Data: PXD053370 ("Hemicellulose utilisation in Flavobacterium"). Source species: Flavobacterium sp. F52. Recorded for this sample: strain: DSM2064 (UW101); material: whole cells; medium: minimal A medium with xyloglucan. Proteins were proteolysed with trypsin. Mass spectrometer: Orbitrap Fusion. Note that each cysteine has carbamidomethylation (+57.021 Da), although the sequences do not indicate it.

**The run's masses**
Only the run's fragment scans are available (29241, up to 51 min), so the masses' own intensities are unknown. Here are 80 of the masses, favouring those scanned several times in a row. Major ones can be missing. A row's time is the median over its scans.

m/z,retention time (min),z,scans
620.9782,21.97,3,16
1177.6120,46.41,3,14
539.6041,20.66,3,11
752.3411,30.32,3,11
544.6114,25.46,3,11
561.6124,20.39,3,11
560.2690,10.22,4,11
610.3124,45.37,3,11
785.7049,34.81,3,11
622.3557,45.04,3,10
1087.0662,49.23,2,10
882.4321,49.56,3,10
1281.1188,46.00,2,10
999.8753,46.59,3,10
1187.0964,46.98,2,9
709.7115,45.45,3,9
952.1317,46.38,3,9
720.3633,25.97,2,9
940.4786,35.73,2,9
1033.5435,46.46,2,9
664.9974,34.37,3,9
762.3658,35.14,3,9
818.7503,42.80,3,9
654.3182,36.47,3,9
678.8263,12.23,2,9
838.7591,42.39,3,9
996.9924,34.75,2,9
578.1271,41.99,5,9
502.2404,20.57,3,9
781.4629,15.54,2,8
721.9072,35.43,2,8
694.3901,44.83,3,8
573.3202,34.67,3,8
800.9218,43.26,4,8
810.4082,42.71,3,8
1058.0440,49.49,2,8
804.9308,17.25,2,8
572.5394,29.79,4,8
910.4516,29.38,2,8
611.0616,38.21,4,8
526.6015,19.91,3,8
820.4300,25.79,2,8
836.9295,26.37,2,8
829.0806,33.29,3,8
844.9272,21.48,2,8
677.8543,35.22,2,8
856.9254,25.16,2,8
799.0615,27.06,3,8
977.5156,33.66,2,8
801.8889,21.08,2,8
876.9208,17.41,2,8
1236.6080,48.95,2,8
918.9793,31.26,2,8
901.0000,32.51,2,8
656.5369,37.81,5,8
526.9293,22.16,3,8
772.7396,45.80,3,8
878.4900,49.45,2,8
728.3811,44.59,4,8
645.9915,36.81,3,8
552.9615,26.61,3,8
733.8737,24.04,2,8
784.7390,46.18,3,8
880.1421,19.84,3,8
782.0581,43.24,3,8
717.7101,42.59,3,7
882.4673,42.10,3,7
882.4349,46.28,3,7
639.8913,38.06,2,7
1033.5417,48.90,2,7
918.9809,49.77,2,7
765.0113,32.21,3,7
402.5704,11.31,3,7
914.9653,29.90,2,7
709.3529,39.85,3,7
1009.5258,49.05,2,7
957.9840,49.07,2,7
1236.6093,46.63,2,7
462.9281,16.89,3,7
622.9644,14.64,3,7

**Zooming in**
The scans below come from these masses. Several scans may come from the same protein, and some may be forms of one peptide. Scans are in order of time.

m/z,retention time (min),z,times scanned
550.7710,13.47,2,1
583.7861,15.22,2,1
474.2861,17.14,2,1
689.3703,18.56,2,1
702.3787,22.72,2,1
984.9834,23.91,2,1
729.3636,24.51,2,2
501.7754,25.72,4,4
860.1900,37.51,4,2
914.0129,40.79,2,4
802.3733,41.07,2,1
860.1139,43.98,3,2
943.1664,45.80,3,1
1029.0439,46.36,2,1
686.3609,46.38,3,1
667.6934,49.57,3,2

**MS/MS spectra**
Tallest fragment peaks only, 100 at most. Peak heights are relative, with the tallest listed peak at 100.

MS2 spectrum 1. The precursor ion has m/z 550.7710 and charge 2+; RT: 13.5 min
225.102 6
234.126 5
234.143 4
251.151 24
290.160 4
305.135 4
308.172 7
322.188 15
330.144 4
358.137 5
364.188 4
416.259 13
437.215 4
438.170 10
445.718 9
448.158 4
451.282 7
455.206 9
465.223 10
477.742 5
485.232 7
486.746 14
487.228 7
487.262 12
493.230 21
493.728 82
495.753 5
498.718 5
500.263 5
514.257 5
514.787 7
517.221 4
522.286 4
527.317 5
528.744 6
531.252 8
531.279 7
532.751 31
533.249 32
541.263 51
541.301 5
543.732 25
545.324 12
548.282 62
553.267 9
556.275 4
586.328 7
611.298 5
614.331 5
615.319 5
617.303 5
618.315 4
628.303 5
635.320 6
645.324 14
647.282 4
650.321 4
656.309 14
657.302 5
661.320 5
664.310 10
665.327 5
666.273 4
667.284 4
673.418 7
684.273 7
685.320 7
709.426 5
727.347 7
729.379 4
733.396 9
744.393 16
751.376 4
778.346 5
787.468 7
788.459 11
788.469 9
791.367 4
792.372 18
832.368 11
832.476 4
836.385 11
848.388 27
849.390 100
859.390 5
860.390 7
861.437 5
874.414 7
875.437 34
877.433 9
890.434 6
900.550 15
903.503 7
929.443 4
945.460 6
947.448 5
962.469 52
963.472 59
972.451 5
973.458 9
Candidate: unidentified

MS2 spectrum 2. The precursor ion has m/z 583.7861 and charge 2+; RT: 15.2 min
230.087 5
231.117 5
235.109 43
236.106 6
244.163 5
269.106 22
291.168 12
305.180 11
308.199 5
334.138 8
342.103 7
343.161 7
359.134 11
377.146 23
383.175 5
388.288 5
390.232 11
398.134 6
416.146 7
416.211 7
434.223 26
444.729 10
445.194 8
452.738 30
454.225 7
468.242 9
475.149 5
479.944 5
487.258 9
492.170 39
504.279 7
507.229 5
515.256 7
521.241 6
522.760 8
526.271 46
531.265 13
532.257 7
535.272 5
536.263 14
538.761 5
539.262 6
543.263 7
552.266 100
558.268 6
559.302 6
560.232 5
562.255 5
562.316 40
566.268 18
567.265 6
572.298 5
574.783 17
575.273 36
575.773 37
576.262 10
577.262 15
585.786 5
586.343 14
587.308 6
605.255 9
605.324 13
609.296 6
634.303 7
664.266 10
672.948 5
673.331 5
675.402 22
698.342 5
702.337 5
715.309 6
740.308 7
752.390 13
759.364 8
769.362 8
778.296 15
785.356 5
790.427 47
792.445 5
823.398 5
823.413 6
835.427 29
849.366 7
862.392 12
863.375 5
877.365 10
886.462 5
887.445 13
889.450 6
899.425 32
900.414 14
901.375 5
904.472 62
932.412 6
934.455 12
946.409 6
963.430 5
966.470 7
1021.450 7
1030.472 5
Candidate: DFNDIKETGK
Conf.: 99%
Next best: -
Marked peaks: a2 = 235.109, y3 = 305.180, int(NDI) = 343.161, b3-H2O = 359.134, b3 = 377.146, y4-H2O = 416.211, y4 = 434.223, y8++ = 452.738, b4-NH3 = 475.149, b4 = 492.170, y9++ = 526.271, y5 = 562.316, precursor-H2O++ = 574.783, precursor-NH3++ = 575.273, precursor-NH3++ isotope = 575.773, a5 = 577.262, b5 = 605.255, y6 = 675.402, y7 = 790.427, b7 = 862.392, y8-H2O = 886.462, y8-NH3 = 887.445, y8 = 904.472, b8-NH3 = 946.409, b8 = 963.430
Likely interfering peptide: HMM[Oxidation]FTNVSGK [z=2] - b2 = 269.106, y3 = 291.168, y4 = 390.232, y5 = 504.279, y6 = 605.324, y7 = 752.390, b6 = 778.296, b7 = 877.365, y8 = 899.425, y9 = 1030.472

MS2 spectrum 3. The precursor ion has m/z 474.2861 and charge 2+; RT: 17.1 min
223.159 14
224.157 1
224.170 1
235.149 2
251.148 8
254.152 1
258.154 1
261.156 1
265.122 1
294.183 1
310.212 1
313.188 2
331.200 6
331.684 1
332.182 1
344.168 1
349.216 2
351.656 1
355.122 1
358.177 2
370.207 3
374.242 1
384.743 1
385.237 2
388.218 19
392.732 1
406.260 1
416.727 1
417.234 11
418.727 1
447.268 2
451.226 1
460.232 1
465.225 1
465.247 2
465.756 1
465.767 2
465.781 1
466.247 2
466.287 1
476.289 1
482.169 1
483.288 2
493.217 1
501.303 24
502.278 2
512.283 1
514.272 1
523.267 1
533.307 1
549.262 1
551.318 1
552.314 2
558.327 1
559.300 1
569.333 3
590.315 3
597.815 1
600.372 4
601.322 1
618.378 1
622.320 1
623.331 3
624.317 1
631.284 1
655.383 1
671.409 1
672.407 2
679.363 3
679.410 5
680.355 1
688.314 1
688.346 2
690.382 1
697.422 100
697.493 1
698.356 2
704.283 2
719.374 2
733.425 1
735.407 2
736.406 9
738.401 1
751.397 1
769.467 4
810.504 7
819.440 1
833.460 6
Candidate: HIPVIGPSK
Conf.: 99%
Next best: -
Marked peaks: a2 = 223.159, b2 = 251.148, int(IPV) = 310.212, y3-H2O = 313.188, y3 = 331.200, y7++ = 349.216, y4-H2O = 370.207, y4 = 388.218, b4 = 447.268, precursor-NH3++ = 465.767, y5-H2O = 483.288, y5 = 501.303, int(PVIGPS) = 551.318, y6 = 600.372, y7-H2O = 679.410, y7 = 697.422, y8 = 810.504

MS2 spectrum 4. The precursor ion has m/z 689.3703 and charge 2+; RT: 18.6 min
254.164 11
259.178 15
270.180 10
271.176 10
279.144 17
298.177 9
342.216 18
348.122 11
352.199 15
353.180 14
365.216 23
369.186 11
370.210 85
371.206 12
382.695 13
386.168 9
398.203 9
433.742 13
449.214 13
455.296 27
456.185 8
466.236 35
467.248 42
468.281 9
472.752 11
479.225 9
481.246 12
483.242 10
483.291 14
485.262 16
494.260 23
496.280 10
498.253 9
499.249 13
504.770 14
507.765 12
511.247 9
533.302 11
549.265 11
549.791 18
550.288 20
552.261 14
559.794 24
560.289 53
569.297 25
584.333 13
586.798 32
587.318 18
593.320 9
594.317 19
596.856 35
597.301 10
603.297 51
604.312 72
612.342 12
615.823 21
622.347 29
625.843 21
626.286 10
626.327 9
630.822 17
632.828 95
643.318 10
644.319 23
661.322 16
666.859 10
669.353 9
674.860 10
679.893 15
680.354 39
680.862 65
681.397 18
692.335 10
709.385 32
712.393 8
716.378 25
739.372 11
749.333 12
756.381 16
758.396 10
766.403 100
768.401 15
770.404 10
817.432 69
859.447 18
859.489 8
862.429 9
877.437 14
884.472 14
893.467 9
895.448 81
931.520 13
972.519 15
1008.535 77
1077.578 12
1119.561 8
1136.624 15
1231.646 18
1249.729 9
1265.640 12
Candidate: LGAQLEGSKEFAK
Conf.: 98%
Next best: -
Marked peaks: b4-H2O = 352.199, b4-NH3 = 353.180, y3 = 365.216, b4 = 370.210, b9-H2O++ = 433.742, a5 = 455.296, b5 = 483.291, y4 = 494.260, b10-H2O++ = 498.253, y9++ = 504.770, y10-H2O++ = 559.794, y10-NH3++ = 560.289, b6-H2O = 594.317, y11++ = 604.312, b6 = 612.342, y5 = 622.347, y12++ = 632.828, b7 = 669.353, precursor-H2O++ = 680.354, precursor-NH3++ = 680.862, y6 = 709.385, b8-NH3 = 739.372, b8 = 756.381, y7 = 766.403, y8-H2O = 877.437, b9 = 884.472, y8 = 895.448, y9 = 1008.535, y10-NH3 = 1119.561, b12 = 1231.646

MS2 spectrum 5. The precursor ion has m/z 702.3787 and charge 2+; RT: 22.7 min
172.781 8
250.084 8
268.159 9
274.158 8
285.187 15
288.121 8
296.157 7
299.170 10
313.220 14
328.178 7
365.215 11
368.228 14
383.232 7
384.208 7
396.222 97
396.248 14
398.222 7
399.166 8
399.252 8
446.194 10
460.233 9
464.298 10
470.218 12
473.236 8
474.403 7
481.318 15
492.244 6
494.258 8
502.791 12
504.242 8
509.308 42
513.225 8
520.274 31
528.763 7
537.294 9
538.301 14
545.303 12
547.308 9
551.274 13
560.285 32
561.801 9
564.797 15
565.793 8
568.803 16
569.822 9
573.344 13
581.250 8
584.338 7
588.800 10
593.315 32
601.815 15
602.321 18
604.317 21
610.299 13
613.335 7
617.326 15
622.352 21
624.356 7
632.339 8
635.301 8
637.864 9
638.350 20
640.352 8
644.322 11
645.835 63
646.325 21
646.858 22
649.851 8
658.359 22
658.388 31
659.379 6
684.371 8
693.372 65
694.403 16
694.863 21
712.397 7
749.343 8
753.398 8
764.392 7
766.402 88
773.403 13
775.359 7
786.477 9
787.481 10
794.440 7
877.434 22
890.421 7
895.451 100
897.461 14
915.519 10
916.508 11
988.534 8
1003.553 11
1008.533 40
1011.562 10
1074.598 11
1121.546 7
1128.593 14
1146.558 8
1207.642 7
Compared with scan 4, the neutral mass is about 26.02 Da heavier. The peaks in common include scan 4's y3, y4, y5, y7, y8, y9 and y11++. Moved by the same mass: that scan's b4 to 396.222, b5 to 509.308, b6 to 638.350.
Candidate: [Delta:H(2)C(2)]-LGAQLEGSKEFAK
Conf.: 85%
Next best: -
Marked peaks: y3 = 365.215, a4 = 368.228, b4 = 396.222, int(SKEF) = 492.244, y4 = 494.258, b5 = 509.308, b10++ = 520.274, y10-NH3++ = 560.285, y10++ = 568.803, y11++ = 604.317, y5 = 622.352, b6 = 638.350, precursor-H2O++ = 693.372, b8-H2O = 764.392, y7 = 766.402, y8-H2O = 877.434, y8 = 895.451, y9 = 1008.533, y11 = 1207.642

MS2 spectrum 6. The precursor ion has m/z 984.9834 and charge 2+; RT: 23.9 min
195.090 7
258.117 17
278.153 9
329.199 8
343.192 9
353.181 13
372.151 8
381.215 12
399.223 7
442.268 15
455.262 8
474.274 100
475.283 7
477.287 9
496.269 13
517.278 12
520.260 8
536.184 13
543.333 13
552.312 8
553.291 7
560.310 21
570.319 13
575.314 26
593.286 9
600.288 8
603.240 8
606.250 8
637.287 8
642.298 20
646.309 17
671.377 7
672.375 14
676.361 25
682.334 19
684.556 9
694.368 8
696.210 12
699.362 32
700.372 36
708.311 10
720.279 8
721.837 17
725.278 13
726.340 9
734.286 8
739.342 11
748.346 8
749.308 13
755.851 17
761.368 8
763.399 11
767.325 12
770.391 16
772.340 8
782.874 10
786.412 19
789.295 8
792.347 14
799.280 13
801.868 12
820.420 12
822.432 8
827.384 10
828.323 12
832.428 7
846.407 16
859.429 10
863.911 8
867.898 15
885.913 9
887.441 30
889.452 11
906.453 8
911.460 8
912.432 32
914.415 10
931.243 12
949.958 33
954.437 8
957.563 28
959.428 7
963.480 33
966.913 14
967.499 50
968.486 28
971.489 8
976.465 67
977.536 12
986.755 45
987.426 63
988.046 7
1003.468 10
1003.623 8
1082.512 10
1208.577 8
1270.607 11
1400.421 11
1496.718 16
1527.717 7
Candidate: AKELQESTDFGSTTPVMK
Conf.: 99%
Next best: -
Marked peaks: y2 = 278.153, int(TTPV) = 399.223, b4 = 442.268, y4 = 474.274, b5-H2O = 552.312, b5-NH3 = 553.291, b5 = 570.319, y5 = 575.314, y6 = 676.361, b6-NH3 = 682.334, b6 = 699.362, b14-H2O++ = 739.342, b14++ = 748.346, y14-NH3++ = 755.851, y7 = 763.399, b7 = 786.412, y8 = 820.420, b16++ = 846.407, b8 = 887.441, y9 = 967.499, precursor-NH3++ = 976.465, y10 = 1082.512, y12 = 1270.607, y14 = 1527.717

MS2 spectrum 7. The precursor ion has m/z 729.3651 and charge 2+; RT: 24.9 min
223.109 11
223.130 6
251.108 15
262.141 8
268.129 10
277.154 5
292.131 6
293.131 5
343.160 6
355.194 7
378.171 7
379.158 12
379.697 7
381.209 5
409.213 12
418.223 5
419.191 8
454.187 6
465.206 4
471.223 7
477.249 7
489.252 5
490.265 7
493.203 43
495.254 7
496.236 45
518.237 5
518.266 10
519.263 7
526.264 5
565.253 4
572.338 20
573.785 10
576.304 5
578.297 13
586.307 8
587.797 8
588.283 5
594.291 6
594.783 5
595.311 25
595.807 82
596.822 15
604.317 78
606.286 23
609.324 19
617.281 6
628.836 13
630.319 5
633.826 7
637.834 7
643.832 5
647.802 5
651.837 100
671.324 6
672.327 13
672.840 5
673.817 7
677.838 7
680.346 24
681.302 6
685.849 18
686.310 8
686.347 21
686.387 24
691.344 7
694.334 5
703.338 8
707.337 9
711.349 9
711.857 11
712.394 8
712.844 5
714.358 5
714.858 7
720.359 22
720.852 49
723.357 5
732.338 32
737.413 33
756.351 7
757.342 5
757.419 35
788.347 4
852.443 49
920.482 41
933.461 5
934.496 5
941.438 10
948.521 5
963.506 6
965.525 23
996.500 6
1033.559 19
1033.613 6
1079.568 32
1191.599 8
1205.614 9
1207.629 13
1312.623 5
Candidate: SYQNIDKLSFDK
Conf.: 99%
Next best: -
Marked peaks: a2 = 223.109, y2 = 262.141, int(NID) = 343.160, b3 = 379.158, a4 = 465.206, b4 = 493.203, y4 = 496.236, y10-H2O++ = 595.311, y10-NH3++ = 595.807, y10++ = 604.317, b5 = 606.286, y5 = 609.324, b11-NH3++ = 647.802, y11++ = 685.849, y11++ isotope = 686.347, precursor-H2O++ = 720.359, precursor-NH3++ = 720.852, y6 = 737.413, y7 = 852.443, y8 = 965.525, y9 = 1079.568, y10 = 1207.629

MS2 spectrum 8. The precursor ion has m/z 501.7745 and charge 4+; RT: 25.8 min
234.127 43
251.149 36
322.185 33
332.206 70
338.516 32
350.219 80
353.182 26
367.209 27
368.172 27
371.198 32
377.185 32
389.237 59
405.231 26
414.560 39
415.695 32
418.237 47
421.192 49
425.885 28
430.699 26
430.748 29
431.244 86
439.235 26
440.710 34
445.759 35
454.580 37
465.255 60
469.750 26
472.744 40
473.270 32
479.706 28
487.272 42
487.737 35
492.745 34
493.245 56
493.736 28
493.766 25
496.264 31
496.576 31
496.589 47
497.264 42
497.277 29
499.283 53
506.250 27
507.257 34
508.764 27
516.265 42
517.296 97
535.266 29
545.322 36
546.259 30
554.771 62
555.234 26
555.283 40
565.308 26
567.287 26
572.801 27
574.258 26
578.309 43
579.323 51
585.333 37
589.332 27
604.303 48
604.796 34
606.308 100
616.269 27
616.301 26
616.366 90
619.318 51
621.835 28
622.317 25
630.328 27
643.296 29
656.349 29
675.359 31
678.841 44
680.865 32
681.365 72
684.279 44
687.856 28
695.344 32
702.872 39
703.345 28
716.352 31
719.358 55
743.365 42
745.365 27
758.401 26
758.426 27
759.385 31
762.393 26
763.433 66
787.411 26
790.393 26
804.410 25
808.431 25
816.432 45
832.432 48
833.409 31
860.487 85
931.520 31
Candidate: LHVLHTDEKAPFVQIEK
Conf.: 99%
Next best: -
Marked peaks: b2 = 251.149, b3-H2O = 332.206, b3 = 350.219, y3 = 389.237, b11+++ = 414.560, y7++ = 430.748, precursor-H2O++++ = 497.277, y4-H2O = 499.283, y4 = 517.296, b10++ = 572.801, y5 = 616.366, y12++ = 702.872, y13-H2O++ = 762.393, y6 = 763.433, b14++ = 808.431, b7 = 816.432, y7 = 860.487, y8 = 931.520

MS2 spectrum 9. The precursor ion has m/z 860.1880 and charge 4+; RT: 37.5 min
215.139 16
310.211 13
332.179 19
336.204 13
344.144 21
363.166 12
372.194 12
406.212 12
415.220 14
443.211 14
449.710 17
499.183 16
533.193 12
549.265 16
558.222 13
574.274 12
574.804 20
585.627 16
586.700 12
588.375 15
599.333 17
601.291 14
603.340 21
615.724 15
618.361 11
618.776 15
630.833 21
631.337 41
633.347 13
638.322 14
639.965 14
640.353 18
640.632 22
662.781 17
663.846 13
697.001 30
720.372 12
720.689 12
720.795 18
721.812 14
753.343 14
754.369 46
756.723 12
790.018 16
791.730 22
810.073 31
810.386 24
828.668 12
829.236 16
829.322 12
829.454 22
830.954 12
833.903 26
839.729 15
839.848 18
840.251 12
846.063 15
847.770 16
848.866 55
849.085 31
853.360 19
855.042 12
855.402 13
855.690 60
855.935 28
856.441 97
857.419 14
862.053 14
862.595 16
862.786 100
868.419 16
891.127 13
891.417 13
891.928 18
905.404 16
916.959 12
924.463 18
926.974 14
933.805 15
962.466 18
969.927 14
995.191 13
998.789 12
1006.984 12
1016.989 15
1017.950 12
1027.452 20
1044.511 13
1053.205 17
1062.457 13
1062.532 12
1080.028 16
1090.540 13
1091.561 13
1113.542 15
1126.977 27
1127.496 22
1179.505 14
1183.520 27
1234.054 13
Candidate: IRPNIQLDDITAGIHNNYELHLEQVEQHK
Conf.: 90%
Next best: -
Marked peaks: y10++ = 630.833, b11-H2O++ = 631.337, y15+++ = 639.965, y5 = 640.353, y18+++ = 720.372, y20+++ = 791.730, b21+++ = 810.073, b15++ = 829.454, y13++ = 833.903, b22+++ = 847.770, precursor-H2O++++ = 855.690, precursor-NH3++++ = 855.935, y22+++ = 868.419, y16-H2O++ = 1006.984, y17++ = 1044.511, y18++ = 1080.028

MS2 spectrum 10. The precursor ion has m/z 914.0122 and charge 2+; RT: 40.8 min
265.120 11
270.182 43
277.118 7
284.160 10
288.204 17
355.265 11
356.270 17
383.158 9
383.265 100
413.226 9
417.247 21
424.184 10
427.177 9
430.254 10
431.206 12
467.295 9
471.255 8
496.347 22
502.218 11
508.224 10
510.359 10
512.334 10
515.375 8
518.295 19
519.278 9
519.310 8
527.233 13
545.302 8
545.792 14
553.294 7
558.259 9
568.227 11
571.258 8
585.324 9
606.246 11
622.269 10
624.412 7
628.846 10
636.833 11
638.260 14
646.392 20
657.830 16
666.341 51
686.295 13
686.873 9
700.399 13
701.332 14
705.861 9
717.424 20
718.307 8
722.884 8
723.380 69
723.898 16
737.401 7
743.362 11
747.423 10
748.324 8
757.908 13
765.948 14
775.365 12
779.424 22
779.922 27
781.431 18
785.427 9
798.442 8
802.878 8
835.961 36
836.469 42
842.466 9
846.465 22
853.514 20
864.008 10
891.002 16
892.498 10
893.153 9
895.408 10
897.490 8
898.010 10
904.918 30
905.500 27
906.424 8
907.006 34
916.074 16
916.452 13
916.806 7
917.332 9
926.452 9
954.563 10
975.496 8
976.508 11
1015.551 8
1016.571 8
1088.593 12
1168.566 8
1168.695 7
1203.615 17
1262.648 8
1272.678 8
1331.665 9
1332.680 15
Candidate: GVLIIQDLEEAKTELR
Conf.: 99%
Next best: -
Marked peaks: b3 = 270.182, y2 = 288.204, b4 = 383.265, y3 = 417.247, b5 = 496.347, y4 = 518.295, b6 = 624.412, y5 = 646.392, y11-NH3++ = 657.830, y11++ = 666.341, y6-NH3 = 700.399, y6 = 717.424, y12++ = 722.884, y13++ = 779.424, y13++ isotope = 779.922, y14++ = 835.961, y14++ isotope = 836.469, y7 = 846.465, precursor-NH3++ = 905.500, y8 = 975.496, y9 = 1088.593, y10 = 1203.615, y11 = 1331.665

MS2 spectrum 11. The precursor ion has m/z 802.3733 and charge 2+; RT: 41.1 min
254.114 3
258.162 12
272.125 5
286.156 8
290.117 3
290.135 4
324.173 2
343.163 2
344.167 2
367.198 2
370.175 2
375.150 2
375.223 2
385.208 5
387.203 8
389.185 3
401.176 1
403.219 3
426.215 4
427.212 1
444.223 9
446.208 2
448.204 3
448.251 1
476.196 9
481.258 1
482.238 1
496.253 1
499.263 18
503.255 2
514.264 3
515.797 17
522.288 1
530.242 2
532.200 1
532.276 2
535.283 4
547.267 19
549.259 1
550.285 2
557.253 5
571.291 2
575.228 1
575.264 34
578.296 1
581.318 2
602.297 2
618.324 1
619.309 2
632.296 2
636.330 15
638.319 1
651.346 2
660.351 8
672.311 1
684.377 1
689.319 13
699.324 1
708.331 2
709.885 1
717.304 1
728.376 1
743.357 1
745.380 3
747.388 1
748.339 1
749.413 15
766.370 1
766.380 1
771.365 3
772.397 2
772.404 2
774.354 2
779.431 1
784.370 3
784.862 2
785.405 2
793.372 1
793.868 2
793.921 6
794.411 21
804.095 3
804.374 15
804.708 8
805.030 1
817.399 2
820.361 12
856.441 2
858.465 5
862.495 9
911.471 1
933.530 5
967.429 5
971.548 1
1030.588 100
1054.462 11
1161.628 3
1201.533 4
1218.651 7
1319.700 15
Candidate: STTLFSFMGENVDR
Conf.: 90%
Next best: -
Marked peaks: b3-H2O = 272.125, b3 = 290.135, a4 = 375.223, b4-H2O = 385.208, b4 = 403.219, y4 = 503.255, a5 = 522.288, b5-H2O = 532.276, b5 = 550.285, b6-H2O = 619.309, y5 = 632.296, y6 = 689.319, y12-H2O++ = 699.324, y12++ = 708.331, b7-H2O = 766.380, precursor-H2O++ = 793.372, precursor-NH3++ = 793.868, y7 = 820.361, y8 = 967.429, y9 = 1054.462, y10 = 1201.533
Likely interfering peptide: WVTGMPALLTSATTR [z=2] - b2 = 286.156, b3 = 387.203, b4 = 444.223, y4 = 448.251, y5 = 535.283, b5 = 575.264, y6 = 636.330, b6 = 672.311, b7 = 743.357, y7 = 749.413, b8 = 856.441, y8 = 862.495, y9 = 933.530, y10 = 1030.588, y11 = 1161.628, y12 = 1218.651, y13 = 1319.700

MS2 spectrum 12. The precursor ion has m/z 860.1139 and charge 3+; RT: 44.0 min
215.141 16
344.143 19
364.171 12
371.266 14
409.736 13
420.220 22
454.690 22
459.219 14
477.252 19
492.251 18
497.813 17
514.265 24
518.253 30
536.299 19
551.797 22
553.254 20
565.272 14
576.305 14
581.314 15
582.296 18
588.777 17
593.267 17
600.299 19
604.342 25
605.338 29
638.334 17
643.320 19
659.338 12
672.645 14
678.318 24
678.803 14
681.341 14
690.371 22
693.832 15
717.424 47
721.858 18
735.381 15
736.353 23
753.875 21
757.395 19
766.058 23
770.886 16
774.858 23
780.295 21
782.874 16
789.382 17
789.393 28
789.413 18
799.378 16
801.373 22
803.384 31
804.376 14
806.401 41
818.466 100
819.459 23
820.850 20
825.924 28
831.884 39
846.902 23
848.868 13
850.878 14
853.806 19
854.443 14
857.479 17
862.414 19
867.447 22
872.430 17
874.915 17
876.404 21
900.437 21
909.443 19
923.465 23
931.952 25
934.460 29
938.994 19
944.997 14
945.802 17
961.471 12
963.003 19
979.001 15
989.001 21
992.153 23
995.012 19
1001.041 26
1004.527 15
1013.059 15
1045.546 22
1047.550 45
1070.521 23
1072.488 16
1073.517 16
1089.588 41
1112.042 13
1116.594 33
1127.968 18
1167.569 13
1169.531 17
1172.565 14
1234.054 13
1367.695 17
Candidate: SNKEIYAQLIDDVN[Deamidated]GVTLLAASSR
Conf.: 40%
Next best: -
Marked peaks: int(IDD) = 344.143, y8++ = 409.736, y4 = 420.220, b4 = 459.219, y11-H2O++ = 536.299, y6 = 604.342, b11++ = 638.334, y7 = 717.424, y15-H2O++ = 757.395, b7-NH3 = 789.382, b7 = 806.401, y8 = 818.466, precursor-NH3+++ = 854.443, b16-NH3++ = 872.430, b8 = 934.460, b18-H2O++ = 979.001, y19-H2O++ = 995.012, b9 = 1047.550, y11 = 1089.588

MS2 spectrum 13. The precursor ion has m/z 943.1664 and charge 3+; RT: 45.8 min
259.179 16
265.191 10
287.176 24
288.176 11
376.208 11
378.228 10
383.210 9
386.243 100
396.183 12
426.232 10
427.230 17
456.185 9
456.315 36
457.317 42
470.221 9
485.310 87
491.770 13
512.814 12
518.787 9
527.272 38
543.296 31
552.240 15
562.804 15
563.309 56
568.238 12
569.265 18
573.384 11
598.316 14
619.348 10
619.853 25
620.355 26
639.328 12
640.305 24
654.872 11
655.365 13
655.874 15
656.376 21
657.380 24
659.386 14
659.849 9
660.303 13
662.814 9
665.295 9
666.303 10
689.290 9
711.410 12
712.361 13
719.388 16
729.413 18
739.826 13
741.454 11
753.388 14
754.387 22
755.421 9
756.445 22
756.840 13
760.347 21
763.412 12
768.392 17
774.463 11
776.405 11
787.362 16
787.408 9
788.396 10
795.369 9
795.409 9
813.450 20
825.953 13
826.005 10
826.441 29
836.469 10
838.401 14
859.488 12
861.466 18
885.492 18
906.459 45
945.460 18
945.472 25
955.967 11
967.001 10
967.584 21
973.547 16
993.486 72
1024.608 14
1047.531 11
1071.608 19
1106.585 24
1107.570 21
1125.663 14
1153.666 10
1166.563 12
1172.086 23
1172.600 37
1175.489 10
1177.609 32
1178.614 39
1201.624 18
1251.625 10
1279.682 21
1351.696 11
Candidate: [Delta:H(2)C(2)]-LFVVPGNAGTAAIAENVAISPTDFEAVK
Conf.: 40%
Next best: -
Marked peaks: a2 = 259.179, b2 = 287.176, b3 = 386.243, a4 = 457.317, b4 = 485.310, y8 = 906.459, y9 = 993.486, y10 = 1106.585, b12-NH3 = 1107.570, y24++ = 1172.086, y11 = 1177.609, y11 isotope = 1178.614

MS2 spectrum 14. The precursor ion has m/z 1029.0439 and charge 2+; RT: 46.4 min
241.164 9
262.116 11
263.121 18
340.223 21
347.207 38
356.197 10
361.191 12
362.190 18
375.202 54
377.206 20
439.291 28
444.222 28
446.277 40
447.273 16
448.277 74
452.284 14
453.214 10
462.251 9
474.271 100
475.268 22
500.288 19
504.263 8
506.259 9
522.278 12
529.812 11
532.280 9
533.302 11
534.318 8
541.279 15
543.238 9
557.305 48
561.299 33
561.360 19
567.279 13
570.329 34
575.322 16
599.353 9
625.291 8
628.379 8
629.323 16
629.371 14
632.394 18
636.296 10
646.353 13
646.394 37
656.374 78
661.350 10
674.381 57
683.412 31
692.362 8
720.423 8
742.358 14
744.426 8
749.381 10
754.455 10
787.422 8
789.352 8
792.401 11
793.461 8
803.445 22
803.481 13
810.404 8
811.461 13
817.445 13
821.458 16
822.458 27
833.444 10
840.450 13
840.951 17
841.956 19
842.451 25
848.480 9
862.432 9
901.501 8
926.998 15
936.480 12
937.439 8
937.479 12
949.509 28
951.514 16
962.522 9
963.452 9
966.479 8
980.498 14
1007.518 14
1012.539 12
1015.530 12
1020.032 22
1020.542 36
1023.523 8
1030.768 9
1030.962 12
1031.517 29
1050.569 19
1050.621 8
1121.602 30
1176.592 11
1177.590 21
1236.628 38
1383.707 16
Candidate: GFGIVSLFDATTESAISTLK
Conf.: 99%
Next best: -
Marked peaks: b3 = 262.116, a4 = 347.207, b4 = 375.202, a5 = 446.277, y4 = 448.277, b5 = 474.271, b6 = 561.299, y5 = 561.360, y6 = 632.394, a7 = 646.394, b7-H2O = 656.374, b7 = 674.381, y13++ = 692.362, y15++ = 792.401, a8 = 793.461, b8-H2O = 803.445, b8 = 821.458, y16-NH3++ = 833.444, y16++ = 841.956, y16++ isotope = 842.451, y8 = 848.480, y18++ = 926.998, b9 = 936.480, b9 isotope = 937.479, y9 = 949.509, b10 = 1007.518, precursor-H2O++ = 1020.032, precursor-NH3++ = 1020.542, y10 = 1050.569, y11 = 1121.602, y12 = 1236.628, y13 = 1383.707

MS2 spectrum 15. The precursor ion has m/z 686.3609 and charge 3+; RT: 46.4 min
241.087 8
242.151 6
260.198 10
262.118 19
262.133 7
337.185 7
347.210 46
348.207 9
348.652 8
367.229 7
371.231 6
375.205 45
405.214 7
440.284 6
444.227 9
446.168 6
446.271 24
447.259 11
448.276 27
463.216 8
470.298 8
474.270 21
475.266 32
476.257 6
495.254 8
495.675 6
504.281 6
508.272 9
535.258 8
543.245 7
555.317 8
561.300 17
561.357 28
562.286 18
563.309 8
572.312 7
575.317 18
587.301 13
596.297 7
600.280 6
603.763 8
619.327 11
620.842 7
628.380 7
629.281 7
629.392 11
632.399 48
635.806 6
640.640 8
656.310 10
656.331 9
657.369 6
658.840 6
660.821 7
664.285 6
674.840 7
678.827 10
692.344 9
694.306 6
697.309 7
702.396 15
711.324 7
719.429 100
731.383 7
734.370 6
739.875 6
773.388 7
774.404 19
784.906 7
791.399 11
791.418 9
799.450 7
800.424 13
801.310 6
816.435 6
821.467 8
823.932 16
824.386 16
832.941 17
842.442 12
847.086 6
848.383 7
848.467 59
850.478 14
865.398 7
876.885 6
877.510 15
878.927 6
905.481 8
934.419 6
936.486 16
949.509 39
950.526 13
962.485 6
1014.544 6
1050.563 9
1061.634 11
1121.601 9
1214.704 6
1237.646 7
Same neutral mass as scan 14, in a different charge state and at about the same time. Shared peaks include scan 14's b9, y4, y5, y6, y8, y9, y10 and y11.
Candidate: GFGIVSLFDATTESAISTLK
Conf.: 99%
Next best: -
Marked peaks: y2 = 260.198, b3 = 262.118, b4 = 375.205, int(VSLF) = 447.259, y4 = 448.276, int(SLFD) = 463.216, b5 = 474.270, y9++ = 475.266, b6 = 561.300, y5 = 561.357, y6 = 632.399, y13++ = 692.344, y7-NH3 = 702.396, y7 = 719.429, b8 = 821.467, y16-H2O++ = 832.941, y8 = 848.467, b9 = 936.486, y9 = 949.509, y10 = 1050.563, y11 = 1121.601

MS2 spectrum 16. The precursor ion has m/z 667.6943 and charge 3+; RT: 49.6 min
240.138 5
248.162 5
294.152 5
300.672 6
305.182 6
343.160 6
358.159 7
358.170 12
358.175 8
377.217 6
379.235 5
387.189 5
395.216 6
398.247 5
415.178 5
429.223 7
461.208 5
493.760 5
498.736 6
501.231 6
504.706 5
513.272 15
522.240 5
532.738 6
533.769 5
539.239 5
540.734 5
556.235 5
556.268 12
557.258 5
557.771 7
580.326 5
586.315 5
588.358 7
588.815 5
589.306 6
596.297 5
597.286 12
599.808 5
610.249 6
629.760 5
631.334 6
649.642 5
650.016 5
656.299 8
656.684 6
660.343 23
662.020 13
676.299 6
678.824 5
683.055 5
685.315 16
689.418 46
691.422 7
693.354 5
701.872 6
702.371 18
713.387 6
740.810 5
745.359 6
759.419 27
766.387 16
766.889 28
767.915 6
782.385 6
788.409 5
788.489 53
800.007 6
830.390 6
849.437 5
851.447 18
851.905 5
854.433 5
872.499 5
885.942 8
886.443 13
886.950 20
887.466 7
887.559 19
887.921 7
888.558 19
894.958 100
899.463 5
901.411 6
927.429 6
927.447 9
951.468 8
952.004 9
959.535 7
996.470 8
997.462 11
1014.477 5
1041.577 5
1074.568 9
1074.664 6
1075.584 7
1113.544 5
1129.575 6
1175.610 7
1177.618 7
Candidate: VISGLENITDSIVFHAGTK
Conf.: 99%
Next best: -
Marked peaks: y2 = 248.162, y3 = 305.182, int(SGLE) = 387.189, y5 = 513.272, y6 = 660.343, precursor-NH3+++ = 662.020, y13-NH3++ = 693.354, y13++ = 701.872, b7 = 713.387, y7 = 759.419, y14++ = 766.387, y14++ isotope = 766.889, y16++ = 851.447, y8 = 872.499, y17-NH3++ = 886.443, y17-NH3++ isotope = 886.950, y17++ = 894.958, y9 = 959.535, y10 = 1074.568, b11 = 1129.575, y11 = 1175.610
Likely interfering peptide: LAGDAQELESVVVTTALGVK [z=3] - b7 = 685.315, y7 = 689.418, y8 = 788.489, y9 = 887.559, b9 = 927.447, b10 = 1014.477, b11 = 1113.544

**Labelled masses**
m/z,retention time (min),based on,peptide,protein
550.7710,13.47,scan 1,unlabelled,-
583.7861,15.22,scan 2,DFNDIKETGK,-
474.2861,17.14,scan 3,HIPVIGPSK,purD
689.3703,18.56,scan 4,LGAQLEGSKEFAK,purD
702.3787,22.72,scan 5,[Delta:H(2)C(2)]-LGAQLEGSKEFAK,purD
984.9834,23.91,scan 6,AKELQESTDFGSTTPVMK,-
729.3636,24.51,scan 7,SYQNIDKLSFDK,purD
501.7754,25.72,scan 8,LHVLHTDEKAPFVQIEK,-
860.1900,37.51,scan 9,IRPNIQLDDITAGIHNNYELHLEQVEQHK,-
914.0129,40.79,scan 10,GVLIIQDLEEAKTELR,purD
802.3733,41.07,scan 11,STTLFSFMGENVDR,-
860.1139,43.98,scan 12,SNKEIYAQLIDDVN[Deamidated]GVTLLAASSR (only a guess),"rplR, if the peptide is right"
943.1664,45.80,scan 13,[Delta:H(2)C(2)]-LFVVPGNAGTAAIAENVAISPTDFEAVK (only a guess),"purD, if the peptide is right"
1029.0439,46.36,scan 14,GFGIVSLFDATTESAISTLK,-
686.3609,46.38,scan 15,GFGIVSLFDATTESAISTLK,-
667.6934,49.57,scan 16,VISGLENITDSIVFHAGTK,purD

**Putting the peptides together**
- Scans 3, 4, 5, 7, 10 and 16: 5 peptides of Phosphoribosylamine--glycine ligase (purD, A0ABY0LBZ9, Flavobacterium anhuiense). These scans cover residues 90-111, 158-173, 353-371 and 401-412 of its 424 residues. Scan 13 may belong here too.